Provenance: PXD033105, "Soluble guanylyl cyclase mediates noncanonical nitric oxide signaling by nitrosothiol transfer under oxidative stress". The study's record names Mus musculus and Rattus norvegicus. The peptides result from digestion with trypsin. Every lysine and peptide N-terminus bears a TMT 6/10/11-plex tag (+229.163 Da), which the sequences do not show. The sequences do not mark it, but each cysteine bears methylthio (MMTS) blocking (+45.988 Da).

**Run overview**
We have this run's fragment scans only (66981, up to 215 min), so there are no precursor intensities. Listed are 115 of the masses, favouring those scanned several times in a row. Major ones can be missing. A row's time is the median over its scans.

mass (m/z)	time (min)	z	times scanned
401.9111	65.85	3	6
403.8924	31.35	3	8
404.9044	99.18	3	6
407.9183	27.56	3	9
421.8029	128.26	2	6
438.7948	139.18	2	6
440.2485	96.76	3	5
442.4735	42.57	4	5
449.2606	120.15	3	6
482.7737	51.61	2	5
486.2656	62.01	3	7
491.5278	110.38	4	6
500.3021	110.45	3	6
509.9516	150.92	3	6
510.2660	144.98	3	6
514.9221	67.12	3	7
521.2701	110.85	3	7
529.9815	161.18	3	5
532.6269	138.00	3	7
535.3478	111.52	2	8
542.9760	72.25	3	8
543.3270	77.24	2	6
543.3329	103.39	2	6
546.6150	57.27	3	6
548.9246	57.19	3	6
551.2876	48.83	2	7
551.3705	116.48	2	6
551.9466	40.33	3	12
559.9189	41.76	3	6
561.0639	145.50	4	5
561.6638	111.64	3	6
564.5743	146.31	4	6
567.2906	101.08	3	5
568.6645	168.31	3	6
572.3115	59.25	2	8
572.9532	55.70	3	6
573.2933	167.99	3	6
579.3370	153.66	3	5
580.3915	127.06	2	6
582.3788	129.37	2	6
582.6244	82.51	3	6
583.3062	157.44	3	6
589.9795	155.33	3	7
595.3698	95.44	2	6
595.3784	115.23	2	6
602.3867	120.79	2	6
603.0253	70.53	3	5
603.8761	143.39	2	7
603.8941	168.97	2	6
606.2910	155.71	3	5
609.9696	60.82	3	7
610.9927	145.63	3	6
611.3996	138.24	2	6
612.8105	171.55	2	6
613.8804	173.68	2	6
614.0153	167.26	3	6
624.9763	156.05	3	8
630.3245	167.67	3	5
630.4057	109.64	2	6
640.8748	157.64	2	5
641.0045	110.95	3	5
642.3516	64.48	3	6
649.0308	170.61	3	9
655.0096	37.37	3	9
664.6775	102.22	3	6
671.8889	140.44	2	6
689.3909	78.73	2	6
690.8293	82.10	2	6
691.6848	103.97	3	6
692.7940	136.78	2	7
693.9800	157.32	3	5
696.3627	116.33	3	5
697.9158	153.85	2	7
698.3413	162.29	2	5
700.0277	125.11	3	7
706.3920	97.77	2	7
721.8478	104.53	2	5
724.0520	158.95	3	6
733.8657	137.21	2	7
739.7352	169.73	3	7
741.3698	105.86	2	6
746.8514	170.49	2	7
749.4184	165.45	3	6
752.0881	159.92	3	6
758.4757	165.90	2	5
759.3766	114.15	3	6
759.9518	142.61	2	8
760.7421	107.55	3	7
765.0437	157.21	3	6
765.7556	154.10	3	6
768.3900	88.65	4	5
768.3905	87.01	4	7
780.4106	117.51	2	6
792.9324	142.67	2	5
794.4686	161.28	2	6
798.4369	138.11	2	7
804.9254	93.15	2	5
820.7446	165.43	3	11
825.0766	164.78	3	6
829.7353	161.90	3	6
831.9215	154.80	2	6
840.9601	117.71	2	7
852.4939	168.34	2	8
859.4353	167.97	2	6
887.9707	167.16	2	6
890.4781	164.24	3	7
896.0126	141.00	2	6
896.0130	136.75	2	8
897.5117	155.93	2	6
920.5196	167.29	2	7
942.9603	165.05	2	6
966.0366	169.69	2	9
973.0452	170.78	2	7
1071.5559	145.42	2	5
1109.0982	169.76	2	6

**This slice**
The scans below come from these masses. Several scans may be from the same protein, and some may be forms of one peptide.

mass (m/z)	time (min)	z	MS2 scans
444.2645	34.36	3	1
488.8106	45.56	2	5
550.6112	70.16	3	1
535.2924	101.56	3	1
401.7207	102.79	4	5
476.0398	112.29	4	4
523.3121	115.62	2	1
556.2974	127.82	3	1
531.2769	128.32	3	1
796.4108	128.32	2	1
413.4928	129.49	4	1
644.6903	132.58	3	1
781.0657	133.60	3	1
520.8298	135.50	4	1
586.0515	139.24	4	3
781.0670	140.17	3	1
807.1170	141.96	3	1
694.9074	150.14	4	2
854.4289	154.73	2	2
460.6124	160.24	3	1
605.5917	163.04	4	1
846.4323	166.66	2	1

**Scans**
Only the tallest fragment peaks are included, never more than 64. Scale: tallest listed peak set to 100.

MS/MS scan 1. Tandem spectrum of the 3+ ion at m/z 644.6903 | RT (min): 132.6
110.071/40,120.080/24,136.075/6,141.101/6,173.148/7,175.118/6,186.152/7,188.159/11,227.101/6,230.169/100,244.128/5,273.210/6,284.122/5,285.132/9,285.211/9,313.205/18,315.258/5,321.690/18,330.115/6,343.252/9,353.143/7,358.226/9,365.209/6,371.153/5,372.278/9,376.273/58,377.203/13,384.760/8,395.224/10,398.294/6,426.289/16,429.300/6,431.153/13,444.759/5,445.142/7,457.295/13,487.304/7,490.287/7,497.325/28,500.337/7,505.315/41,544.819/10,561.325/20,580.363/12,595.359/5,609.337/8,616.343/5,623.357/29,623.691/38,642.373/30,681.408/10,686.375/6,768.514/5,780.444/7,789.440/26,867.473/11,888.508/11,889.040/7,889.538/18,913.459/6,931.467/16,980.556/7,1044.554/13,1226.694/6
Candidate sequences:
  M(+15.99)IAPEGSLVFHEK	almost certain
Peak identities:
110.071/40 immonium H,120.080/24 immonium F,136.075/6 ?,141.101/6 ?,173.148/7 ?,175.118/6 ?,186.152/7 ?,188.159/11 ?,227.101/6 int(PE),230.169/100 tag ion,244.128/5 ?,273.210/6 ?,284.122/5 int(PEG),285.132/9 int(FH),285.211/9 ?,313.205/18 ?,315.258/5 ?,321.690/18 y3^2+,330.115/6 ?,343.252/9 ?,353.143/7 ?,358.226/9 ?,365.209/6 ?,371.153/5 int(PEGS),372.278/9 ?,376.273/58 y1,377.203/13 b1,384.760/8 ?,395.224/10 y4^2+,398.294/6 ?,426.289/16 b2-CH4SO,429.300/6 ?,431.153/13 ?,444.759/5 y5^2+,445.142/7 ?,457.295/13 ?,487.304/7 y2-H2O,490.287/7 b2,497.325/28 b3-CH4SO,500.337/7 ?,505.315/41 y2,544.819/10 y7^2+,561.325/20 b3,580.363/12 ?,595.359/5 ?,609.337/8 ?,616.343/5 ?,623.357/29 precursor-CH4SO^3+,623.691/38 precursor-CH4SO^3+ M+1,642.373/30 y3,681.408/10 ?,686.375/6 y10^2+,768.514/5 ?,780.444/7 b6-CH4SO,789.440/26 y4,867.473/11 b7-CH4SO,888.508/11 y5,889.040/7 ?,889.538/18 ?,913.459/6 b7-H2O,931.467/16 b7,980.556/7 b8-CH4SO,1044.554/13 b8,1226.694/6 b10-CH4SO

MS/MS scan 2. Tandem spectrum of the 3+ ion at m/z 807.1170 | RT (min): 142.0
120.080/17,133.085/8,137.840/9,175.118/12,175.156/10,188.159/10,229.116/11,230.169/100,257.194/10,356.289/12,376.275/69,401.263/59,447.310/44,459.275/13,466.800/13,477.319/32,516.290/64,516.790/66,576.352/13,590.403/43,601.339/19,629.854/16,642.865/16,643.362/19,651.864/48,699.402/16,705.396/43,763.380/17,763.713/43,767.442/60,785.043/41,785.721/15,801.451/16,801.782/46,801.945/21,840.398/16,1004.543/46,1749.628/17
Candidate sequences:
  KVDDDLGTIEGLEEAK	almost certain
Peak identities:
120.080/17 ?,133.085/8 ?,137.840/9 ?,175.118/12 ?,175.156/10 ?,188.159/10 ?,229.116/11 int(DL),230.169/100 tag ion,257.194/10 ?,356.289/12 ?,376.275/69 y1,401.263/59 b3^2+,447.310/44 y2,459.275/13 ?,466.800/13 ?,477.319/32 ?,516.290/64 b5^2+,516.790/66 b5^2+ M+1,576.352/13 y3,590.403/43 ?,601.339/19 b7^2+,629.854/16 ?,642.865/16 b8-H2O^2+,643.362/19 b8-H2O^2+ M+1,651.864/48 b8^2+,699.402/16 b9-H2O^2+,705.396/43 y4,763.380/17 ?,763.713/43 ?,767.442/60 ?,785.043/41 ?,785.721/15 ?,801.451/16 ?,801.782/46 ?,801.945/21 ?,840.398/16 ?,1004.543/46 y7,1749.628/17 ?

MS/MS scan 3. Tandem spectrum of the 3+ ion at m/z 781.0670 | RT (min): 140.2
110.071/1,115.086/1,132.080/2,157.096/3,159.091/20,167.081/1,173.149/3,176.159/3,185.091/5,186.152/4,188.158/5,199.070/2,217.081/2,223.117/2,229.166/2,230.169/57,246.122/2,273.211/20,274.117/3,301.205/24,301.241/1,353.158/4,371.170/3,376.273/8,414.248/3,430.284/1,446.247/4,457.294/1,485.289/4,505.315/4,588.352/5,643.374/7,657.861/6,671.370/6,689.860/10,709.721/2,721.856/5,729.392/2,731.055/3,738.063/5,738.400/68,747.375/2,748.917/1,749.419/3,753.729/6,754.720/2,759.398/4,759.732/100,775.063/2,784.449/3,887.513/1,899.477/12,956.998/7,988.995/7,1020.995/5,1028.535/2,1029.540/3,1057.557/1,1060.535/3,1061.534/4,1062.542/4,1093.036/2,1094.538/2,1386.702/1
Candidate sequences:
  APSWIDTGLSEM(+15.99)RM(+15.99)EK	almost certain
Peak identities:
110.071/1 ?,115.086/1 ?,132.080/2 ?,157.096/3 ?,159.091/20 immonium W,167.081/1 ?,173.149/3 ?,176.159/3 ?,185.091/5 ?,186.152/4 ?,188.158/5 ?,199.070/2 ?,217.081/2 ?,223.117/2 ?,229.166/2 ?,230.169/57 tag ion,246.122/2 ?,273.211/20 a1,274.117/3 ?,301.205/24 b1,301.241/1 ?,353.158/4 int(PSW-H2O),371.170/3 int(PSW),376.273/8 y1,414.248/3 ?,430.284/1 ?,446.247/4 ?,457.294/1 a3,485.289/4 b3,505.315/4 y2,588.352/5 y3-CH4SO,643.374/7 a4,657.861/6 ?,671.370/6 b4,689.860/10 y10-CH4SO^2+,709.721/2 ?,721.856/5 y10^2+,729.392/2 ?,731.055/3 ?,738.063/5 ?,738.400/68 ?,747.375/2 ?,748.917/1 ?,749.419/3 ?,753.729/6 ?,754.720/2 ?,759.398/4 ?,759.732/100 precursor-CH4SO^3+,775.063/2 precursor-H2O^3+,784.449/3 b5,887.513/1 ?,899.477/12 b6,956.998/7 ?,988.995/7 y15-CH4SO^2+,1020.995/5 y15^2+,1028.535/2 ?,1029.540/3 ?,1057.557/1 ?,1060.535/3 ?,1061.534/4 ?,1062.542/4 ?,1093.036/2 ?,1094.538/2 ?,1386.702/1 b11

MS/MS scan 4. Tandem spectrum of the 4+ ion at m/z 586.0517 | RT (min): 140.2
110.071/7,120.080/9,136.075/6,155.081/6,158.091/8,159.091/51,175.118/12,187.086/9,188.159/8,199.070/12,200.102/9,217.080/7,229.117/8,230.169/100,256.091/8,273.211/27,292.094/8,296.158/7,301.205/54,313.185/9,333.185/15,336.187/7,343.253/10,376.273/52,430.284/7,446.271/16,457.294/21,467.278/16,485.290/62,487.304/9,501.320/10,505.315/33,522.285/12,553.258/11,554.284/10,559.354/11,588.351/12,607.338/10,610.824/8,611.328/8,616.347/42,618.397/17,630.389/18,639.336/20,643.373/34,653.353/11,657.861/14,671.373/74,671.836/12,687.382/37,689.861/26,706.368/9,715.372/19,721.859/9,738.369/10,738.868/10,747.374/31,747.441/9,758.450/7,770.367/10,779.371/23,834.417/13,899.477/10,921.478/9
Same neutral mass as scan 3, in a different charge state and at about the same time. Recurring here: that scan's b1, b3, b4, b6, y1, y2 and y10^2+.
Candidate sequences:
  APSWIDTGLSEM(+15.99)RM(+15.99)EK	highly likely
Peak identities:
110.071/7 ?,120.080/9 ?,136.075/6 ?,155.081/6 ?,158.091/8 ?,159.091/51 immonium W,175.118/12 ?,187.086/9 ?,188.159/8 ?,199.070/12 ?,200.102/9 ?,217.080/7 ?,229.117/8 ?,230.169/100 tag ion,256.091/8 ?,273.211/27 a1,292.094/8 ?,296.158/7 ?,301.205/54 b1,313.185/9 ?,333.185/15 ?,336.187/7 ?,343.253/10 ?,376.273/52 y1,430.284/7 ?,446.271/16 ?,457.294/21 a3,467.278/16 b3-H2O,485.290/62 b3,487.304/9 y2-H2O,501.320/10 ?,505.315/33 y2,522.285/12 ?,553.258/11 ?,554.284/10 ?,559.354/11 ?,588.351/12 ?,607.338/10 ?,610.824/8 ?,611.328/8 ?,616.347/42 ?,618.397/17 ?,630.389/18 ?,639.336/20 ?,643.373/34 a4,653.353/11 b4-H2O,657.861/14 ?,671.373/74 b4,671.836/12 ?,687.382/37 ?,689.861/26 y10-CH4SO^2+,706.368/9 ?,715.372/19 ?,721.859/9 y10^2+,738.369/10 ?,738.868/10 ?,747.374/31 y11-CH4SO^2+,747.441/9 ?,758.450/7 ?,770.367/10 y11-H2O^2+,779.371/23 y11^2+,834.417/13 ?,899.477/10 b6,921.478/9 ?
Further peaks fit a co-eluting peptide: TLGDTGFM(+15.99)PPDK/3 at m/z 584.98, with b3 501.320, y3 588.351, b4 616.347, b7 921.478

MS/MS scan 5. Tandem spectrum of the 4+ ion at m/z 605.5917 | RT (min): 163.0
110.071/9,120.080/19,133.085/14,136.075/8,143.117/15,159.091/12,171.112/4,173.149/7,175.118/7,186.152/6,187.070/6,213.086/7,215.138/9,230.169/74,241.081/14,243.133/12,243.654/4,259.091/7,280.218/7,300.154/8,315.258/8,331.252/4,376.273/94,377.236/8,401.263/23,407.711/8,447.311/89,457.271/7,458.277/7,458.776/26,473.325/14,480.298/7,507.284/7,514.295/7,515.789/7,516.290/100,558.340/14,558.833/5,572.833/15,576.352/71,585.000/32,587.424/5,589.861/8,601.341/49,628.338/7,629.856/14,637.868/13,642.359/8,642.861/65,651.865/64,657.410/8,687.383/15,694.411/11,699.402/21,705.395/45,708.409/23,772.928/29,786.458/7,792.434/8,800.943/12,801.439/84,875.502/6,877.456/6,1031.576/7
Same neutral mass as scan 2, in a different charge state, but 21 min later. The peaks in common include scan 2's b3^2+, b5^2+, b7^2+, b8^2+, y1, y2, y3 and y4.
Candidate sequences:
  KVDDDLGTIEGLEEAK	almost certain
Peak identities:
110.071/9 ?,120.080/19 ?,133.085/14 ?,136.075/8 ?,143.117/15 int(LG-CO),159.091/12 ?,171.112/4 int(LG),173.149/7 ?,175.118/7 ?,186.152/6 ?,187.070/6 int(EG),213.086/7 ?,215.138/9 int(TI),230.169/74 tag ion,241.081/14 int(EE-H2O),243.133/12 int(IE),243.654/4 ?,259.091/7 int(EE),280.218/7 ?,300.154/8 int(IEG),315.258/8 ?,331.252/4 ?,376.273/94 y1,377.236/8 ?,401.263/23 b3^2+,407.711/8 ?,447.311/89 y2,457.271/7 ?,458.277/7 ?,458.776/26 b4^2+,473.325/14 ?,480.298/7 ?,507.284/7 b5-H2O^2+,514.295/7 ?,515.789/7 ?,516.290/100 b5^2+,558.340/14 y3-H2O,558.833/5 ?,572.833/15 b6^2+,576.352/71 y3,585.000/32 ?,587.424/5 b1,589.861/8 ?,601.341/49 b7^2+,628.338/7 ?,629.856/14 ?,637.868/13 ?,642.359/8 ?,642.861/65 b8-H2O^2+,651.865/64 b8^2+,657.410/8 ?,687.383/15 y4-H2O,694.411/11 ?,699.402/21 b9-H2O^2+,705.395/45 y4,708.409/23 b9^2+,772.928/29 b10^2+,786.458/7 ?,792.434/8 b11-H2O^2+,800.943/12 ?,801.439/84 b11^2+,875.502/6 y6,877.456/6 ?,1031.576/7 b5

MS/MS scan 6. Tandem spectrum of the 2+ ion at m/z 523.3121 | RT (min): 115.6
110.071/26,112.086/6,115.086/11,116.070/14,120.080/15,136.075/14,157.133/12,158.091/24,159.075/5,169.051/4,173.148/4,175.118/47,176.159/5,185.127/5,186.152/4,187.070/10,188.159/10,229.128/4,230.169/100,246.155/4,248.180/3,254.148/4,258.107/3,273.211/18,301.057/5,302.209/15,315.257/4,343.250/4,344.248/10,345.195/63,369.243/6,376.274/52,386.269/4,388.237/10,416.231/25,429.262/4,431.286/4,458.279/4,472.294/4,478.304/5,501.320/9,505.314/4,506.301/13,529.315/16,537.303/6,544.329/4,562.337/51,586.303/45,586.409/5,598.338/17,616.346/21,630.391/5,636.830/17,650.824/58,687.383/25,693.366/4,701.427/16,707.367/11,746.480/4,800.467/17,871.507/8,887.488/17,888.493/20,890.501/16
Candidate sequences:
  DALSALAR	almost certain
Peak identities:
110.071/26 ?,112.086/6 immonium R-NH3,115.086/11 ?,116.070/14 ?,120.080/15 ?,136.075/14 ?,157.133/12 ?,158.091/24 y1-NH3,159.075/5 ?,169.051/4 ?,173.148/4 ?,175.118/47 y1,176.159/5 ?,185.127/5 ?,186.152/4 ?,187.070/10 ?,188.159/10 ?,229.128/4 y2-NH3,230.169/100 tag ion,246.155/4 y2,248.180/3 ?,254.148/4 ?,258.107/3 ?,273.211/18 ?,301.057/5 ?,302.209/15 ?,315.257/4 ?,343.250/4 ?,344.248/10 ?,345.195/63 b1,369.243/6 ?,376.274/52 ?,386.269/4 ?,388.237/10 a2,416.231/25 b2,429.262/4 ?,431.286/4 ?,458.279/4 ?,472.294/4 ?,478.304/5 ?,501.320/9 a3,505.314/4 ?,506.301/13 ?,529.315/16 b3,537.303/6 ?,544.329/4 ?,562.337/51 ?,586.303/45 ?,586.409/5 ?,598.338/17 b4-H2O,616.346/21 b4,630.391/5 y6,636.830/17 ?,650.824/58 ?,687.383/25 b5,693.366/4 ?,701.427/16 y7,707.367/11 ?,746.480/4 ?,800.467/17 b6,871.507/8 b7,887.488/17 ?,888.493/20 ?,890.501/16 ?

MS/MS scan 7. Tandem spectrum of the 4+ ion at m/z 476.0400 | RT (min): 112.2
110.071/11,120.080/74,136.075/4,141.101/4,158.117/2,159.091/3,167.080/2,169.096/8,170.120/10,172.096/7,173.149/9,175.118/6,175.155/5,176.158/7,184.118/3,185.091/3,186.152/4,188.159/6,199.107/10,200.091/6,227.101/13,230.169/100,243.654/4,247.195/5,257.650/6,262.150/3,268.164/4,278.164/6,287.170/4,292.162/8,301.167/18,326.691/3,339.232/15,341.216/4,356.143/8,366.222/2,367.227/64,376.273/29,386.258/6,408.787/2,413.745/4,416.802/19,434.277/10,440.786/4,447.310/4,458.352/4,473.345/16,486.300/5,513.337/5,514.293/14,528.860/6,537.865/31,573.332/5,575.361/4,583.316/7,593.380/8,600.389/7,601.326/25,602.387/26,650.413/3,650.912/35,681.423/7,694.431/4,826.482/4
Candidate sequences:
  HFSPEELKVK	almost certain
Peak identities:
110.071/11 immonium H,120.080/74 immonium F,136.075/4 ?,141.101/4 ?,158.117/2 ?,159.091/3 ?,167.080/2 int(SP-H2O),169.096/8 ?,170.120/10 ?,172.096/7 ?,173.149/9 ?,175.118/6 ?,175.155/5 ?,176.158/7 ?,184.118/3 b1^2+,185.091/3 int(SP),186.152/4 ?,188.159/6 ?,199.107/10 int(PE-CO),200.091/6 ?,227.101/13 int(PE),230.169/100 tag ion,243.654/4 ?,247.195/5 ?,257.650/6 b2^2+,262.150/3 ?,268.164/4 ?,278.164/6 ?,287.170/4 ?,292.162/8 b3-H2O^2+,301.167/18 b3^2+,326.691/3 ?,339.232/15 a1,341.216/4 ?,356.143/8 int(PEE),366.222/2 ?,367.227/64 b1,376.273/29 y1,386.258/6 ?,408.787/2 ?,413.745/4 ?,416.802/19 y3^2+,434.277/10 y7^3+,440.786/4 ?,447.310/4 ?,458.352/4 ?,473.345/16 y4^2+,486.300/5 a2,513.337/5 ?,514.293/14 b2,528.860/6 y5-H2O^2+,537.865/31 y5^2+,573.332/5 a3,575.361/4 ?,583.316/7 b3-H2O,593.380/8 y6-H2O^2+,600.389/7 int(ELK),601.326/25 b3,602.387/26 y6^2+,650.413/3 ?,650.912/35 y7^2+,681.423/7 ?,694.431/4 y8^2+,826.482/4 int(PEELK)

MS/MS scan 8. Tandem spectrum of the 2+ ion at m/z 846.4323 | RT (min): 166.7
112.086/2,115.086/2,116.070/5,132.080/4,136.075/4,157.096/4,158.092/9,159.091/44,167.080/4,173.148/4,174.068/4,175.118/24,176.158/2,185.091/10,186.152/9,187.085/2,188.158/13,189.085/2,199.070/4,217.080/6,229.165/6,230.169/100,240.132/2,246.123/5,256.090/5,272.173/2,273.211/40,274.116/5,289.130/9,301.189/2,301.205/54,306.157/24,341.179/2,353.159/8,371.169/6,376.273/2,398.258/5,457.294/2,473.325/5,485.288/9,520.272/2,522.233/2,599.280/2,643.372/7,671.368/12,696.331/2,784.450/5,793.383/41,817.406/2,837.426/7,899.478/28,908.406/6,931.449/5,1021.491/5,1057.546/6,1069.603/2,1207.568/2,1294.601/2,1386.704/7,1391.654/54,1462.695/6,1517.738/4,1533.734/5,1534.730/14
Compared with scan 4, the neutral mass is about 649.33 Da lighter. Shared peaks include that scan's b1, b3, b4 and b6.
Candidate sequences:
  APSWIDTGLSEMR	almost certain
Peak identities:
112.086/2 immonium R-NH3,115.086/2 ?,116.070/5 ?,132.080/4 ?,136.075/4 ?,157.096/4 int(PS-CO),158.092/9 y1-NH3,159.091/44 immonium W,167.080/4 int(PS-H2O),173.148/4 ?,174.068/4 ?,175.118/24 y1,176.158/2 ?,185.091/10 int(PS),186.152/9 ?,187.085/2 ?,188.158/13 ?,189.085/2 int(DT-CO),199.070/4 int(DT-H2O),217.080/6 int(DT),229.165/6 ?,230.169/100 tag ion,240.132/2 ?,246.123/5 int(SW-CO),256.090/5 ?,272.173/2 ?,273.211/40 a1,274.116/5 int(SW),289.130/9 y2-NH3,301.189/2 ?,301.205/54 b1,306.157/24 y2,341.179/2 ?,353.159/8 int(PSW-H2O),371.169/6 int(PSW),376.273/2 ?,398.258/5 b2,457.294/2 a3,473.325/5 ?,485.288/9 b3,520.272/2 ?,522.233/2 y4,599.280/2 int(PSWID),643.372/7 a4,671.368/12 b4,696.331/2 y12^2+,784.450/5 b5,793.383/41 y7,817.406/2 ?,837.426/7 precursor-H2O^2+,899.478/28 b6,908.406/6 y8,931.449/5 ?,1021.491/5 y9,1057.546/6 b8,1069.603/2 ?,1207.568/2 y10,1294.601/2 y11,1386.704/7 b11,1391.654/54 y12,1462.695/6 ?,1517.738/4 b12,1533.734/5 ?,1534.730/14 ?

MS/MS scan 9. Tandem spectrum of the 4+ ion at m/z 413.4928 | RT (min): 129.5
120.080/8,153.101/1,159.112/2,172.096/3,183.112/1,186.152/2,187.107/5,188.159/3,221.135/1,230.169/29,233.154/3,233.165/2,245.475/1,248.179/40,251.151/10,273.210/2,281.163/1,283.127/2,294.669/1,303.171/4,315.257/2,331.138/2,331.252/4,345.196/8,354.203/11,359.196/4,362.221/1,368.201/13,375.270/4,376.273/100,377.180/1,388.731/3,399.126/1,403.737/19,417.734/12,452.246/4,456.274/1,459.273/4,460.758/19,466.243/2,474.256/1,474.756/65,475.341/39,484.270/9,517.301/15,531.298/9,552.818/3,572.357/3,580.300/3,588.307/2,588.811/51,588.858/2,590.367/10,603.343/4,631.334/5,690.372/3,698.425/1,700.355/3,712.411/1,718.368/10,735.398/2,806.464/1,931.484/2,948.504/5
Candidate sequences:
  DRFSVNLDVK	almost certain
Peak identities:
120.080/8 immonium F,153.101/1 ?,159.112/2 int(SV-CO),172.096/3 ?,183.112/1 ?,186.152/2 ?,187.107/5 int(SV),188.159/3 ?,221.135/1 ?,230.169/29 tag ion,233.154/3 ?,233.165/2 ?,245.475/1 ?,248.179/40 ?,251.151/10 b2^2+,273.210/2 ?,281.163/1 ?,283.127/2 ?,294.669/1 ?,303.171/4 ?,315.257/2 ?,331.138/2 ?,331.252/4 ?,345.196/8 b1,354.203/11 ?,359.196/4 b4-H2O^2+,362.221/1 ?,368.201/13 b4^2+,375.270/4 ?,376.273/100 y1,377.180/1 ?,388.731/3 ?,399.126/1 ?,403.737/19 ?,417.734/12 b5^2+,452.246/4 ?,456.274/1 ?,459.273/4 ?,460.758/19 ?,466.243/2 b6-NH3^2+,474.256/1 ?,474.756/65 b6^2+,475.341/39 y2,484.270/9 b2-NH3,517.301/15 ?,531.298/9 b7^2+,552.818/3 ?,572.357/3 y3-H2O,580.300/3 b8-NH3^2+,588.307/2 ?,588.811/51 b8^2+,588.858/2 ?,590.367/10 y3,603.343/4 ?,631.334/5 b3-NH3,690.372/3 ?,698.425/1 ?,700.355/3 ?,712.411/1 ?,718.368/10 b4-NH3,735.398/2 b4,806.464/1 ?,931.484/2 b6-NH3,948.504/5 b6

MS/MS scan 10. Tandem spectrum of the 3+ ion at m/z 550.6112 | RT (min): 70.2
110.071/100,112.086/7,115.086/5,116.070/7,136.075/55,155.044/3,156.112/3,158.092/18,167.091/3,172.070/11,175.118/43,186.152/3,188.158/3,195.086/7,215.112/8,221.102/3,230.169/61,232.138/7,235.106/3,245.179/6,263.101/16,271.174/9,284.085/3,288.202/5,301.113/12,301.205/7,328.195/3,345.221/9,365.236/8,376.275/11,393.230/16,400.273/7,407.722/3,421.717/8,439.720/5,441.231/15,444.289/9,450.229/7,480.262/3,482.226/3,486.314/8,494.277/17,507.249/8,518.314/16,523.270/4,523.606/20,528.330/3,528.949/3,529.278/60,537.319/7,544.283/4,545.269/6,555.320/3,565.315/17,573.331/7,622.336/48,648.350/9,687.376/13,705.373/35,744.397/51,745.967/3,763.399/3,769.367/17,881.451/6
Candidate sequences:
  YTAGM(+15.99)HGNEVLGR	almost certain
Peak identities:
110.071/100 immonium H,112.086/7 immonium R-NH3,115.086/5 ?,116.070/7 ?,136.075/55 immonium Y,155.044/3 ?,156.112/3 ?,158.092/18 y1-NH3,167.091/3 int(HG-CO),172.070/11 int(GN),175.118/43 y1,186.152/3 ?,188.158/3 ?,195.086/7 int(HG),215.112/8 y2-NH3,221.102/3 ?,230.169/61 tag ion,232.138/7 y2,235.106/3 ?,245.179/6 ?,263.101/16 ?,271.174/9 ?,284.085/3 ?,288.202/5 ?,301.113/12 int(GNE),301.205/7 ?,328.195/3 y3-NH3,345.221/9 y3,365.236/8 a1,376.275/11 ?,393.230/16 b1,400.273/7 ?,407.722/3 ?,421.717/8 ?,439.720/5 ?,441.231/15 y8^2+,444.289/9 y4,450.229/7 ?,480.262/3 ?,482.226/3 b7^2+,486.314/8 ?,494.277/17 b2,507.249/8 ?,518.314/16 ?,523.270/4 ?,523.606/20 ?,528.330/3 ?,528.949/3 ?,529.278/60 precursor-CH4SO^3+,537.319/7 a3,544.283/4 ?,545.269/6 ?,555.320/3 y5-H2O,565.315/17 b3,573.331/7 y5,622.336/48 b4,648.350/9 ?,687.376/13 y6,705.373/35 b5-CH4SO,744.397/51 y7,745.967/3 ?,763.399/3 ?,769.367/17 b5,881.451/6 y8

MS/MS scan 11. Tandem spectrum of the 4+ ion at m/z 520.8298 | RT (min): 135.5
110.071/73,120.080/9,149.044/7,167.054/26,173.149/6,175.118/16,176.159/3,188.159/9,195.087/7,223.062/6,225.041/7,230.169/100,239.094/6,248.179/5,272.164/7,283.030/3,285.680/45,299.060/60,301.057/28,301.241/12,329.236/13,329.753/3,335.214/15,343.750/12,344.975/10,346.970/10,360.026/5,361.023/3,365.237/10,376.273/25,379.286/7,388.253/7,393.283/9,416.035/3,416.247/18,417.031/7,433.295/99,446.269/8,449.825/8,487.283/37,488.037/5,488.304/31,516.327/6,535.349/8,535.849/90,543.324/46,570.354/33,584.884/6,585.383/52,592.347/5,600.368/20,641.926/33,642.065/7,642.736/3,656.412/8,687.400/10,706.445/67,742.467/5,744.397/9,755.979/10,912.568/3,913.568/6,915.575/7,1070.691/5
Candidate sequences:
  VKVLGDVIEVHGK	almost certain
Peak identities:
110.071/73 immonium H,120.080/9 ?,149.044/7 ?,167.054/26 ?,173.149/6 ?,175.118/16 ?,176.159/3 ?,188.159/9 ?,195.087/7 int(HG),223.062/6 ?,225.041/7 ?,230.169/100 tag ion,239.094/6 ?,248.179/5 ?,272.164/7 ?,283.030/3 ?,285.680/45 y3^2+,299.060/60 ?,301.057/28 ?,301.241/12 a1,329.236/13 b1,329.753/3 ?,335.214/15 y4^2+,343.750/12 b2^2+,344.975/10 ?,346.970/10 ?,360.026/5 ?,361.023/3 ?,365.237/10 ?,376.273/25 y1,379.286/7 ?,388.253/7 ?,393.283/9 b3^2+,416.035/3 ?,416.247/18 ?,417.031/7 ?,433.295/99 y2,446.269/8 ?,449.825/8 b4^2+,487.283/37 ?,488.037/5 ?,488.304/31 ?,516.327/6 precursor-H2O^4+,535.349/8 ?,535.849/90 b6^2+,543.324/46 ?,570.354/33 y3,584.884/6 ?,585.383/52 b7^2+,592.347/5 ?,600.368/20 ?,641.926/33 b8^2+,642.065/7 ?,642.736/3 ?,656.412/8 ?,687.400/10 ?,706.445/67 b9^2+,742.467/5 ?,744.397/9 ?,755.979/10 b10^2+,912.568/3 ?,913.568/6 ?,915.575/7 ?,1070.691/5 b6
Further peaks fit a co-eluting peptide: WALSQSNPSALR/3 at m/z 520.29, with y1 175.118, y4 446.269, b2 487.283, y5 543.324, b3 600.368, b4 687.400, y7 744.397

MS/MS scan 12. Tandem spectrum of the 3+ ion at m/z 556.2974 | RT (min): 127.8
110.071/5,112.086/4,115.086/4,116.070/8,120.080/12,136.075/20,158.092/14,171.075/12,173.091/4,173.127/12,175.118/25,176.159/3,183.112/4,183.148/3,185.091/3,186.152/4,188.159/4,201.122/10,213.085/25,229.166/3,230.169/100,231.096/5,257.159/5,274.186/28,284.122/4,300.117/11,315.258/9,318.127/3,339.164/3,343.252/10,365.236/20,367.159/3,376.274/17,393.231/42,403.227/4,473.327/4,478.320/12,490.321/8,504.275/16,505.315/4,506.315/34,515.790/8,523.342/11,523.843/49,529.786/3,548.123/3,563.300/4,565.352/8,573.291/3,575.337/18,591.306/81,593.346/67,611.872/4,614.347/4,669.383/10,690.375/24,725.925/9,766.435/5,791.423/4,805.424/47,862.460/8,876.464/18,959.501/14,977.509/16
Candidate sequences:
  YLSPDATVSTEVR	almost certain
Peak identities:
110.071/5 ?,112.086/4 immonium R-NH3,115.086/4 ?,116.070/8 ?,120.080/12 ?,136.075/20 immonium Y,158.092/14 y1-NH3,171.075/12 ?,173.091/4 int(AT),173.127/12 int(LS-CO),175.118/25 y1,176.159/3 ?,183.112/4 int(LS-H2O),183.148/3 ?,185.091/3 int(SP),186.152/4 ?,188.159/4 ?,201.122/10 int(LS),213.085/25 int(PD),229.166/3 ?,230.169/100 tag ion,231.096/5 int(TE),257.159/5 y2-NH3,274.186/28 y2,284.122/4 int(PDA),300.117/11 int(SPD),315.258/9 ?,318.127/3 int(STE),339.164/3 ?,343.252/10 ?,365.236/20 a1,367.159/3 ?,376.274/17 ?,393.231/42 b1,403.227/4 y3,473.327/4 ?,478.320/12 a2,490.321/8 ?,504.275/16 y4,505.315/4 ?,506.315/34 b2,515.790/8 ?,523.342/11 ?,523.843/49 ?,529.786/3 ?,548.123/3 ?,563.300/4 ?,565.352/8 a3,573.291/3 y5-H2O,575.337/18 b3-H2O,591.306/81 y5,593.346/67 b3,611.872/4 ?,614.347/4 ?,669.383/10 ?,690.375/24 y6,725.925/9 ?,766.435/5 ?,791.423/4 y7,805.424/47 b5,862.460/8 y8,876.464/18 b6,959.501/14 b7-H2O,977.509/16 b7

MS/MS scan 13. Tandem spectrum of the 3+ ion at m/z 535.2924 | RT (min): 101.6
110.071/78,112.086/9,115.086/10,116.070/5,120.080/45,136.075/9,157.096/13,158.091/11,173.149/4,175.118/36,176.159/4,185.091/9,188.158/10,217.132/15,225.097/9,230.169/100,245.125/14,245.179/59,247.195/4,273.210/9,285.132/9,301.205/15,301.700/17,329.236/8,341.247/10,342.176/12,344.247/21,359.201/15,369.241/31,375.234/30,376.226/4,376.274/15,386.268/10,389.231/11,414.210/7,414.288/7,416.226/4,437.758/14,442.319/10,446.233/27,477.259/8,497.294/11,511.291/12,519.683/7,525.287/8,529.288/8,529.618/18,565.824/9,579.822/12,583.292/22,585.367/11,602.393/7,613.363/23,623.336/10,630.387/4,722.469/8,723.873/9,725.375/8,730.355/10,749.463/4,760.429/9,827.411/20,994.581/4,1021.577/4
Candidate sequences:
  RPFFPFHSPSR	almost certain
Peak identities:
110.071/78 immonium H,112.086/9 immonium R-NH3,115.086/10 ?,116.070/5 ?,120.080/45 immonium F,136.075/9 ?,157.096/13 int(SP-CO),158.091/11 y1-NH3,173.149/4 ?,175.118/36 y1,176.159/4 ?,185.091/9 int(SP),188.158/10 ?,217.132/15 ?,225.097/9 int(HS),230.169/100 tag ion,245.125/14 y2-NH3,245.179/59 ?,247.195/4 ?,273.210/9 ?,285.132/9 int(FH),301.205/15 ?,301.700/17 ?,329.236/8 ?,341.247/10 ?,342.176/12 y3-NH3,344.247/21 ?,359.201/15 y3,369.241/31 ?,375.234/30 ?,376.226/4 ?,376.274/15 ?,386.268/10 b1,389.231/11 b4^2+,414.210/7 y7^2+,414.288/7 ?,416.226/4 ?,437.758/14 b5^2+,442.319/10 ?,446.233/27 y4,477.259/8 ?,497.294/11 ?,511.291/12 b6^2+,519.683/7 ?,525.287/8 ?,529.288/8 precursor-H2O^3+,529.618/18 precursor-NH3^3+,565.824/9 ?,579.822/12 b7^2+,583.292/22 y5,585.367/11 ?,602.393/7 a3,613.363/23 b3-NH3,623.336/10 b8^2+,630.387/4 b3,722.469/8 ?,723.873/9 ?,725.375/8 ?,730.355/10 y6,749.463/4 ?,760.429/9 b4-NH3,827.411/20 y7,994.581/4 ?,1021.577/4 b6

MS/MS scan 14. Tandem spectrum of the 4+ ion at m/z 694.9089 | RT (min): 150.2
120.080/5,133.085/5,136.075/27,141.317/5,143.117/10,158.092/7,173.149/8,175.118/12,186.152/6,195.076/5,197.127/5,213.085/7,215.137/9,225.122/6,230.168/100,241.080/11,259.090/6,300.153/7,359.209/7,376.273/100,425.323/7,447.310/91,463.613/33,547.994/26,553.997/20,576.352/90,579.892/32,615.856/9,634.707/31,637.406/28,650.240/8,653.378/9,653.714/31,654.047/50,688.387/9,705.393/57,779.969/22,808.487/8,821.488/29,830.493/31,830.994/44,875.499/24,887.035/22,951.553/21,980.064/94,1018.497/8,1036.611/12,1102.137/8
Relative to scan 5, this peptide measures about 357.27 Da heavier. Shared peaks include that scan's y1, y2, y3, y4 and y6. Shifted by that mass, divided by the ion's charge: that scan's b3^2+ to 579.892 (b4^2+ here), b4^2+ to 637.406 (b5^2+ here), b7^2+ to 779.969 (b8^2+ here), b8^2+ to 830.493 (b9^2+ here), b9^2+ to 887.035 (b10^2+ here).
Candidate sequences:
  KKVDDDLGTIEGLEEAK	highly likely
Peak identities:
120.080/5 ?,133.085/5 ?,136.075/27 ?,141.317/5 ?,143.117/10 ?,158.092/7 ?,173.149/8 ?,175.118/12 ?,186.152/6 ?,195.076/5 ?,197.127/5 int(TI-H2O),213.085/7 ?,215.137/9 int(TI),225.122/6 ?,230.168/100 tag ion,241.080/11 int(EE-H2O),259.090/6 int(EE),300.153/7 int(IEG),359.209/7 ?,376.273/100 y1,425.323/7 ?,447.310/91 y2,463.613/33 b6^3+,547.994/26 ?,553.997/20 b9^3+,576.352/90 y3,579.892/32 b4^2+,615.856/9 ?,634.707/31 b11^3+,637.406/28 b5^2+,650.240/8 ?,653.378/9 ?,653.714/31 b12^3+,654.047/50 b12^3+ M+1,688.387/9 ?,705.393/57 y4,779.969/22 b8^2+,808.487/8 ?,821.488/29 b9-H2O^2+,830.493/31 b9^2+,830.994/44 b9^2+ M+1,875.499/24 y6,887.035/22 b10^2+,951.553/21 b11^2+,980.064/94 b12^2+,1018.497/8 ?,1036.611/12 b13^2+,1102.137/8 ?

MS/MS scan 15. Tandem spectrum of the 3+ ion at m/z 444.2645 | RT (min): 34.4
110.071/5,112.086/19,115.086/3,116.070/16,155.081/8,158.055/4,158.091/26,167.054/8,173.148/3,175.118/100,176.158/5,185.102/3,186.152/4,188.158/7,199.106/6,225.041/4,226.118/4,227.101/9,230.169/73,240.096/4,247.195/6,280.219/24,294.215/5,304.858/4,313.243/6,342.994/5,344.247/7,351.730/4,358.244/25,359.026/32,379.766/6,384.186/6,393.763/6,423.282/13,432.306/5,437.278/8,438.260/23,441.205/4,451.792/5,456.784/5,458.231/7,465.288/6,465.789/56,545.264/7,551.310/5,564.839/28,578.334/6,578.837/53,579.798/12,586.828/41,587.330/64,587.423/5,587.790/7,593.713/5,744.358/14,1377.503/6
Candidate sequences:
  KQASGPER	almost certain
Peak identities:
110.071/5 ?,112.086/19 immonium R-NH3,115.086/3 ?,116.070/16 ?,155.081/8 int(GP),158.055/4 ?,158.091/26 y1-NH3,167.054/8 ?,173.148/3 ?,175.118/100 y1,176.158/5 ?,185.102/3 ?,186.152/4 ?,188.158/7 ?,199.106/6 int(PE-CO),225.041/4 ?,226.118/4 ?,227.101/9 int(PE),230.169/73 tag ion,240.096/4 ?,247.195/6 ?,280.219/24 ?,294.215/5 b1^2+,304.858/4 ?,313.243/6 ?,342.994/5 ?,344.247/7 ?,351.730/4 ?,358.244/25 b2^2+,359.026/32 ?,379.766/6 ?,384.186/6 y3-NH3,393.763/6 b3^2+,423.282/13 ?,432.306/5 ?,437.278/8 b4^2+,438.260/23 precursor-H2O^3+,441.205/4 y4-NH3,451.792/5 ?,456.784/5 b5-H2O^2+,458.231/7 y4,465.288/6 ?,465.789/56 b5^2+,545.264/7 y5,551.310/5 ?,564.839/28 ?,578.334/6 ?,578.837/53 b7^2+,579.798/12 ?,586.828/41 ?,587.330/64 ?,587.423/5 b1,587.790/7 ?,593.713/5 ?,744.358/14 y7,1377.503/6 ?

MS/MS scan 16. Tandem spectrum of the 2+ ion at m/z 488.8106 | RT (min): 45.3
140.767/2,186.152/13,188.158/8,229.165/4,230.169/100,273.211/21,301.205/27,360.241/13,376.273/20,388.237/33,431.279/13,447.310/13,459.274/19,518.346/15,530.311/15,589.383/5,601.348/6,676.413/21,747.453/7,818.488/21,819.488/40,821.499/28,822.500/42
Candidate sequences: unknown

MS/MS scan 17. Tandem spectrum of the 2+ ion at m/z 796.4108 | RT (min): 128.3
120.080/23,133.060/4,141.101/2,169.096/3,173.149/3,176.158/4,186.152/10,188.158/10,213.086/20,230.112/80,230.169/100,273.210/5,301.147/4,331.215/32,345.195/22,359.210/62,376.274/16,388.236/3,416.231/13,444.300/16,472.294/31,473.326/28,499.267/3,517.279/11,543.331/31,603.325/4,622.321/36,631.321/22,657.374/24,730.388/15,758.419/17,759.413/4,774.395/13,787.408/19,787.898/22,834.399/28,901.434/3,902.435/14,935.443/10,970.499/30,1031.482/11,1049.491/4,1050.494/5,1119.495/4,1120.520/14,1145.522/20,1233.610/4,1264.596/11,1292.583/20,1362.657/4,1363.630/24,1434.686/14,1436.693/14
Candidate sequences:
  ELANTPDCPK	almost certain
Peak identities:
120.080/23 ?,133.060/4 ?,141.101/2 ?,169.096/3 ?,173.149/3 ?,176.158/4 ?,186.152/10 ?,188.158/10 ?,213.086/20 int(PD),230.112/80 ?,230.169/100 tag ion,273.210/5 ?,301.147/4 ?,331.215/32 a1,345.195/22 ?,359.210/62 b1,376.274/16 y1,388.236/3 ?,416.231/13 ?,444.300/16 a2,472.294/31 b2,473.326/28 y2,499.267/3 ?,517.279/11 ?,543.331/31 b3,603.325/4 ?,622.321/36 y3,631.321/22 ?,657.374/24 b4,730.388/15 ?,758.419/17 b5,759.413/4 ?,774.395/13 ?,787.408/19 precursor-H2O^2+,787.898/22 precursor-NH3^2+,834.399/28 y5,901.434/3 ?,902.435/14 ?,935.443/10 y6,970.499/30 b7,1031.482/11 y7-H2O,1049.491/4 y7,1050.494/5 y7 M+1,1119.495/4 b8,1120.520/14 y8,1145.522/20 ?,1233.610/4 y9,1264.596/11 ?,1292.583/20 ?,1362.657/4 ?,1363.630/24 ?,1434.686/14 ?,1436.693/14 ?

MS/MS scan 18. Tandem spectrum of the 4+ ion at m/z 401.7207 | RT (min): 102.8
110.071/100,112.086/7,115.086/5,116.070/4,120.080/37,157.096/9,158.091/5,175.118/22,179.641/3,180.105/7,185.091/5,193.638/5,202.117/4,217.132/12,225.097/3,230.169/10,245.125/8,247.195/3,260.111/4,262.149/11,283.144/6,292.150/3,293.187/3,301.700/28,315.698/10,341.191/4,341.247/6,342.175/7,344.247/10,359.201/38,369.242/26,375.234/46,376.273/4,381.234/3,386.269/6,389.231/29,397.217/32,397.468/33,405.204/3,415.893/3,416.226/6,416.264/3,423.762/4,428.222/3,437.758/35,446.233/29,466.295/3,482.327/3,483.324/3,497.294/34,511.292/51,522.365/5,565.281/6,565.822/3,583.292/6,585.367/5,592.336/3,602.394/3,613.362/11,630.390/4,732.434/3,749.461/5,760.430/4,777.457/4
The same neutral mass as scan 13, in a different charge state. Shared peaks include that scan's b3, b4^2+, b5^2+, b6^2+, y1, y3, y4 and y5.
Candidate sequences:
  RPFFPFHSPSR	almost certain
Peak identities:
110.071/100 immonium H,112.086/7 immonium R-NH3,115.086/5 ?,116.070/4 ?,120.080/37 immonium F,157.096/9 int(SP-CO),158.091/5 y1-NH3,175.118/22 y1,179.641/3 ?,180.105/7 y3^2+,185.091/5 int(SP),193.638/5 b1^2+,202.117/4 ?,217.132/12 ?,225.097/3 int(HS),230.169/10 tag ion,245.125/8 y2-NH3,247.195/3 ?,260.111/4 ?,262.149/11 y2,283.144/6 y5-H2O^2+,292.150/3 y5^2+,293.187/3 ?,301.700/28 ?,315.698/10 b3^2+,341.191/4 y3-H2O,341.247/6 ?,342.175/7 y3-NH3,344.247/10 ?,359.201/38 y3,369.242/26 ?,375.234/46 ?,376.273/4 ?,381.234/3 ?,386.269/6 b1,389.231/29 b4^2+,397.217/32 precursor-H2O^4+,397.468/33 precursor-NH3^4+,405.204/3 y7-H2O^2+,415.893/3 b8^3+,416.226/6 ?,416.264/3 ?,423.762/4 ?,428.222/3 y4-H2O,437.758/35 b5^2+,446.233/29 y4,466.295/3 b2-NH3,482.327/3 ?,483.324/3 b2,497.294/34 ?,511.292/51 b6^2+,522.365/5 ?,565.281/6 y5-H2O,565.822/3 ?,583.292/6 y5,585.367/5 ?,592.336/3 ?,602.394/3 a3,613.362/11 b3-NH3,630.390/4 b3,732.434/3 ?,749.461/5 a4,760.430/4 b4-NH3,777.457/4 b4

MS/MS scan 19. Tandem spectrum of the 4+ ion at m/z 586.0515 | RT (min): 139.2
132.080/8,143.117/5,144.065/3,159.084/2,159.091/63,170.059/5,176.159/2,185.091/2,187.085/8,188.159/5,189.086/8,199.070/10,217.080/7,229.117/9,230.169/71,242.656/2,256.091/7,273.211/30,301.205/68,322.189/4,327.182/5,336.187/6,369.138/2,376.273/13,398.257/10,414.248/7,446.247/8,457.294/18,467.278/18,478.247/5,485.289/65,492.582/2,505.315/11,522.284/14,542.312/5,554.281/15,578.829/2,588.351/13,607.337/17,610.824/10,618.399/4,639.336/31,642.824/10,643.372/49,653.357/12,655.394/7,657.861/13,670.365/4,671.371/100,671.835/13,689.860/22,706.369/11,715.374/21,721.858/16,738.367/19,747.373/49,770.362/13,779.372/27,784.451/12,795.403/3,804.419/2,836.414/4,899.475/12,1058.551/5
Same precursor as scan 4. The peaks in common include scan 4's b1, b3, b4, b6, y1, y2, y10^2+ and y11^2+.
Candidate sequences:
  APSWIDTGLSEM(+15.99)RM(+15.99)EK	almost certain
Peak identities:
132.080/8 ?,143.117/5 ?,144.065/3 ?,159.084/2 ?,159.091/63 immonium W,170.059/5 ?,176.159/2 ?,185.091/2 int(PS),187.085/8 ?,188.159/5 ?,189.086/8 int(DT-CO),199.070/10 int(DT-H2O),217.080/7 int(DT),229.117/9 int(ID),230.169/71 tag ion,242.656/2 ?,256.091/7 ?,273.211/30 a1,301.205/68 b1,322.189/4 ?,327.182/5 ?,336.187/6 ?,369.138/2 ?,376.273/13 y1,398.257/10 b2,414.248/7 ?,446.247/8 y5-CH4SO^2+,457.294/18 a3,467.278/18 b3-H2O,478.247/5 y5^2+,485.289/65 b3,492.582/2 ?,505.315/11 y2,522.284/14 ?,542.312/5 ?,554.281/15 ?,578.829/2 ?,588.351/13 y3-CH4SO,607.337/17 ?,610.824/10 y8-CH4SO^2+,618.399/4 ?,639.336/31 ?,642.824/10 y8^2+,643.372/49 a4,653.357/12 b4-H2O,655.394/7 ?,657.861/13 ?,670.365/4 ?,671.371/100 b4,671.835/13 ?,689.860/22 y10-CH4SO^2+,706.369/11 ?,715.374/21 ?,721.858/16 y10^2+,738.367/19 ?,747.373/49 y11-CH4SO^2+,770.362/13 y11-H2O^2+,779.372/27 y11^2+,784.451/12 b5,795.403/3 ?,804.419/2 ?,836.414/4 b13-H2O^2+,899.475/12 b6,1058.551/5 ?

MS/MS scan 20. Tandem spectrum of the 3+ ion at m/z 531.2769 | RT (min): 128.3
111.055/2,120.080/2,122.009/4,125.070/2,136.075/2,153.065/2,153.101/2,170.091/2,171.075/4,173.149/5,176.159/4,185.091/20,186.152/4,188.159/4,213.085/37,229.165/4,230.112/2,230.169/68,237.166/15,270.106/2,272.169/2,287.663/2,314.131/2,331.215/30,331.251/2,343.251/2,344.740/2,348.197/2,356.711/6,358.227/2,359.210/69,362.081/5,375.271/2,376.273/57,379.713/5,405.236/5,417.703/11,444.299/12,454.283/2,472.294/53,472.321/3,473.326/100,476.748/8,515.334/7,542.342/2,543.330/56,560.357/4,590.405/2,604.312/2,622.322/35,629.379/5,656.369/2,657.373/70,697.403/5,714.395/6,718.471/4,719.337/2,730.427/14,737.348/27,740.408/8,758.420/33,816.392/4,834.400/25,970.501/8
The same neutral mass as scan 17, in a different charge state and at about the same time. Shared peaks include that scan's b3, b4, b5, b7, y1, y2, y3 and y5.
Candidate sequences:
  ELANTPDCPK	almost certain
Peak identities:
111.055/2 ?,120.080/2 ?,122.009/4 ?,125.070/2 ?,136.075/2 ?,153.065/2 ?,153.101/2 ?,170.091/2 ?,171.075/4 ?,173.149/5 ?,176.159/4 ?,185.091/20 int(PD-CO),186.152/4 ?,188.159/4 ?,213.085/37 int(PD),229.165/4 ?,230.112/2 ?,230.169/68 tag ion,237.166/15 y2^2+,270.106/2 ?,272.169/2 ?,287.663/2 ?,314.131/2 int(TPD),331.215/30 a1,331.251/2 ?,343.251/2 ?,344.740/2 ?,348.197/2 ?,356.711/6 ?,358.227/2 ?,359.210/69 b1,362.081/5 int(PDC),375.271/2 ?,376.273/57 y1,379.713/5 ?,405.236/5 ?,417.703/11 y5^2+,444.299/12 a2,454.283/2 b2-H2O,472.294/53 b2,472.321/3 ?,473.326/100 y2,476.748/8 ?,515.334/7 a3,542.342/2 ?,543.330/56 b3,560.357/4 ?,590.405/2 ?,604.312/2 y3-H2O,622.322/35 y3,629.379/5 a4,656.369/2 ?,657.373/70 b4,697.403/5 ?,714.395/6 ?,718.471/4 ?,719.337/2 y4-H2O,730.427/14 a5,737.348/27 y4,740.408/8 b5-H2O,758.420/33 b5,816.392/4 y5-H2O,834.400/25 y5,970.501/8 b7

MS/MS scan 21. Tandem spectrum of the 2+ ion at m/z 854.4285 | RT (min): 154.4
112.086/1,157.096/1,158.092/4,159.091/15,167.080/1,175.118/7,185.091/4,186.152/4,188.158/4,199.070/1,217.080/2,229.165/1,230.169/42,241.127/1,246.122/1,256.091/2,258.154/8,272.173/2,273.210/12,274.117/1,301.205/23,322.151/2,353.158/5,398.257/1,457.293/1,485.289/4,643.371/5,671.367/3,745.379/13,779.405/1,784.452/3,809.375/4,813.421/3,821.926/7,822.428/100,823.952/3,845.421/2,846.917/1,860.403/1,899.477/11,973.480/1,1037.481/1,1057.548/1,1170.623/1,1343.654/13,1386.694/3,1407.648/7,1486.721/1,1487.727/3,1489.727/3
Relative to scan 8, the neutral mass is about 15.99 Da heavier. Shared peaks include that scan's b2, b3, b4, b5, b6, b8, b11 and y1. Moved by the same mass: that scan's y2 to 322.151, y7 to 809.375, y9 to 1037.481, y12 to 1407.648.
Candidate sequences:
  APSWIDTGLSEM(+15.99)R	almost certain
Peak identities:
112.086/1 immonium R-NH3,157.096/1 ?,158.092/4 y1-NH3,159.091/15 immonium W,167.080/1 ?,175.118/7 y1,185.091/4 ?,186.152/4 ?,188.158/4 ?,199.070/1 ?,217.080/2 ?,229.165/1 ?,230.169/42 tag ion,241.127/1 ?,246.122/1 ?,256.091/2 ?,258.154/8 y2-CH4SO,272.173/2 ?,273.210/12 a1,274.117/1 ?,301.205/23 b1,322.151/2 y2,353.158/5 ?,398.257/1 b2,457.293/1 a3,485.289/4 b3,643.371/5 a4,671.367/3 b4,745.379/13 y7-CH4SO,779.405/1 ?,784.452/3 b5,809.375/4 y7,813.421/3 ?,821.926/7 ?,822.428/100 precursor-CH4SO^2+,823.952/3 ?,845.421/2 precursor-H2O^2+,846.917/1 ?,860.403/1 y8-CH4SO,899.477/11 b6,973.480/1 ?,1037.481/1 y9,1057.548/1 b8,1170.623/1 b9,1343.654/13 y12-CH4SO,1386.694/3 b11,1407.648/7 y12,1486.721/1 ?,1487.727/3 ?,1489.727/3 ?

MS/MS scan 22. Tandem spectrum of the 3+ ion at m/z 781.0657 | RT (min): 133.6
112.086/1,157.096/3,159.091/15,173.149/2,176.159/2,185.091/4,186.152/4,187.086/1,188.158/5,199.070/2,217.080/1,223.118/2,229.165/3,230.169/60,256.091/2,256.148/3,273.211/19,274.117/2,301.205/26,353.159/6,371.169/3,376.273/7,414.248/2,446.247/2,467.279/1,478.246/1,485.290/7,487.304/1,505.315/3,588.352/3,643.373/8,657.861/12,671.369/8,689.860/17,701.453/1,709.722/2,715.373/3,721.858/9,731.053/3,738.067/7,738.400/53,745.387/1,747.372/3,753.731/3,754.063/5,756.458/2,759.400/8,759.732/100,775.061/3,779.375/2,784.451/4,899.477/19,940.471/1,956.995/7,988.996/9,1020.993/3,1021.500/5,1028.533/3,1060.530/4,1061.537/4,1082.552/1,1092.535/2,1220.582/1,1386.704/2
The same neutral mass as scan 19, in a different charge state, but 6 min earlier. Shared peaks include that scan's b4, b5, b6, y1, y2, y5^2+, y10^2+ and y11^2+.
Candidate sequences:
  APSWIDTGLSEM(+15.99)RM(+15.99)EK	almost certain
Peak identities:
112.086/1 immonium R-NH3,157.096/3 ?,159.091/15 immonium W,173.149/2 ?,176.159/2 ?,185.091/4 ?,186.152/4 ?,187.086/1 ?,188.158/5 ?,199.070/2 ?,217.080/1 ?,223.118/2 ?,229.165/3 ?,230.169/60 tag ion,256.091/2 ?,256.148/3 ?,273.211/19 a1,274.117/2 ?,301.205/26 b1,353.159/6 int(PSW-H2O),371.169/3 int(PSW),376.273/7 y1,414.248/2 ?,446.247/2 y5-CH4SO^2+,467.279/1 b3-H2O,478.246/1 y5^2+,485.290/7 b3,487.304/1 y2-H2O,505.315/3 y2,588.352/3 y3-CH4SO,643.373/8 a4,657.861/12 ?,671.369/8 b4,689.860/17 y10-CH4SO^2+,701.453/1 ?,709.722/2 ?,715.373/3 ?,721.858/9 y10^2+,731.053/3 ?,738.067/7 ?,738.400/53 ?,745.387/1 ?,747.372/3 y11-CH4SO^2+,753.731/3 ?,754.063/5 ?,756.458/2 a5,759.400/8 ?,759.732/100 precursor-CH4SO^3+,775.061/3 precursor-H2O^3+,779.375/2 y11^2+,784.451/4 b5,899.477/19 b6,940.471/1 ?,956.995/7 ?,988.996/9 y15-CH4SO^2+,1020.993/3 y15^2+,1021.500/5 y15^2+ M+1,1028.533/3 ?,1060.530/4 ?,1061.537/4 ?,1082.552/1 ?,1092.535/2 ?,1220.582/1 ?,1386.704/2 b11

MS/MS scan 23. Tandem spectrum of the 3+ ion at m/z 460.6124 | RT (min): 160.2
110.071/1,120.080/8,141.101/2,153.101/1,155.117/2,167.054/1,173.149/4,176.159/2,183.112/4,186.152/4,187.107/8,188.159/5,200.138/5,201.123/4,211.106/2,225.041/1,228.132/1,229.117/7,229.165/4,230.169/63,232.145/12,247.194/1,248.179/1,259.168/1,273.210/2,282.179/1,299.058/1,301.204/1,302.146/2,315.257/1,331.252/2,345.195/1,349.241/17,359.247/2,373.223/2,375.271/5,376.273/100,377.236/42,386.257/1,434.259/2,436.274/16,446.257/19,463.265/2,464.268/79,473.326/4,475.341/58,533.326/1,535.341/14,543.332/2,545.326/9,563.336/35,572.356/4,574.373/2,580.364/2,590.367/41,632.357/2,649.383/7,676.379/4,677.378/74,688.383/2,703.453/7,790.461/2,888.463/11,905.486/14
Against scan 9, this peptide measures about 271.13 Da lighter. Recurring here: scan 9's y1, y2 and y3. Shifted by that mass: scan 9's b4 to 464.268 (b2 here), b6 to 677.378 (b4 here).
Candidate sequences:
  FSVNLDVK	almost certain
Peak identities:
110.071/1 ?,120.080/8 immonium F,141.101/2 ?,153.101/1 ?,155.117/2 ?,167.054/1 ?,173.149/4 ?,176.159/2 ?,183.112/4 ?,186.152/4 ?,187.107/8 int(SV),188.159/5 ?,200.138/5 int(NL-CO),201.123/4 int(LD-CO),211.106/2 ?,225.041/1 ?,228.132/1 int(NL),229.117/7 int(LD),229.165/4 ?,230.169/63 tag ion,232.145/12 ?,247.194/1 ?,248.179/1 ?,259.168/1 ?,273.210/2 ?,282.179/1 ?,299.058/1 ?,301.204/1 ?,302.146/2 ?,315.257/1 ?,331.252/2 ?,345.195/1 ?,349.241/17 a1,359.247/2 y1-NH3,373.223/2 ?,375.271/5 ?,376.273/100 y1,377.236/42 b1,386.257/1 ?,434.259/2 ?,436.274/16 a2,446.257/19 b2-H2O,463.265/2 ?,464.268/79 b2,473.326/4 ?,475.341/58 y2,533.326/1 ?,535.341/14 a3,543.332/2 ?,545.326/9 b3-H2O,563.336/35 b3,572.356/4 y3-H2O,574.373/2 ?,580.364/2 ?,590.367/41 y3,632.357/2 ?,649.383/7 a4,676.379/4 ?,677.378/74 b4,688.383/2 ?,703.453/7 y4,790.461/2 b5,888.463/11 b6-NH3,905.486/14 b6

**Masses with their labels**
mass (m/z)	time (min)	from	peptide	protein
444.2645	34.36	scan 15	KQASGPER	Cryab
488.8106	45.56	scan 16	not assigned	-
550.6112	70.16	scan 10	YTAGM(+15.99)HGNEVLGR	Aebp1
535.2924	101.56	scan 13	RPFFPFHSPSR	Cryab
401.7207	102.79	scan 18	RPFFPFHSPSR	Cryab
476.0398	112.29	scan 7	HFSPEELKVK	Cryab
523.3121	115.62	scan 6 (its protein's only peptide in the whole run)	DALSALAR	Xylt2 (rests on one peptide)
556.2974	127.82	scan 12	YLSPDATVSTEVR	Aebp1
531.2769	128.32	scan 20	ELANTPDCPK	Pitpnb
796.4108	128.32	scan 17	ELANTPDCPK	Pitpnb
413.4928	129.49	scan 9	DRFSVNLDVK	Cryab
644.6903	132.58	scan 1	M(+15.99)IAPEGSLVFHEK	Pitpnb
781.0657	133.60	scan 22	APSWIDTGLSEM(+15.99)RM(+15.99)EK	Cryab
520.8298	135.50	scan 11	VKVLGDVIEVHGK	Cryab
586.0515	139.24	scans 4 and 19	APSWIDTGLSEM(+15.99)RM(+15.99)EK	Cryab
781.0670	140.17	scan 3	APSWIDTGLSEM(+15.99)RM(+15.99)EK	Cryab
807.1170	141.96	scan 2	KVDDDLGTIEGLEEAK	Myh10
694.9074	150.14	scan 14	KKVDDDLGTIEGLEEAK	Myh10
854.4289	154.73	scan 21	APSWIDTGLSEM(+15.99)R	Cryab
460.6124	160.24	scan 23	FSVNLDVK	Cryab
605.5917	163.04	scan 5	KVDDDLGTIEGLEEAK	Myh10
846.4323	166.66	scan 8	APSWIDTGLSEMR	Cryab

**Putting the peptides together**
- Scans 1, 17 and 20: 2 peptides of Phosphatidylinositol transfer protein beta isoform (Pitpnb, P53812, Rattus norvegicus). These scans cover residues 74-86 and 180-189 of its 271 residues.
- Scans 2, 5 and 14: 2 peptides of Myosin-10 (Myh10, Q9JLT0, Rattus norvegicus). These scans cover residues 1378-1394 of its 1976 residues.
- Scans 3, 4, 7, 8, 9, 11, 13, 15, 18, 19, 21, 22 and 23: 8 peptides of Alpha-crystallin B chain (Cryab, P23928, Rattus norvegicus). These scans cover residues 12-22, 57-103 and 150-157 of its 175 residues.
- Scans 10 and 12: 2 peptides of Adipocyte enhancer-binding protein 1 (Aebp1, A2RUV9, Rattus norvegicus). These scans cover residues 612-624 and 725-737 of its 1128 residues.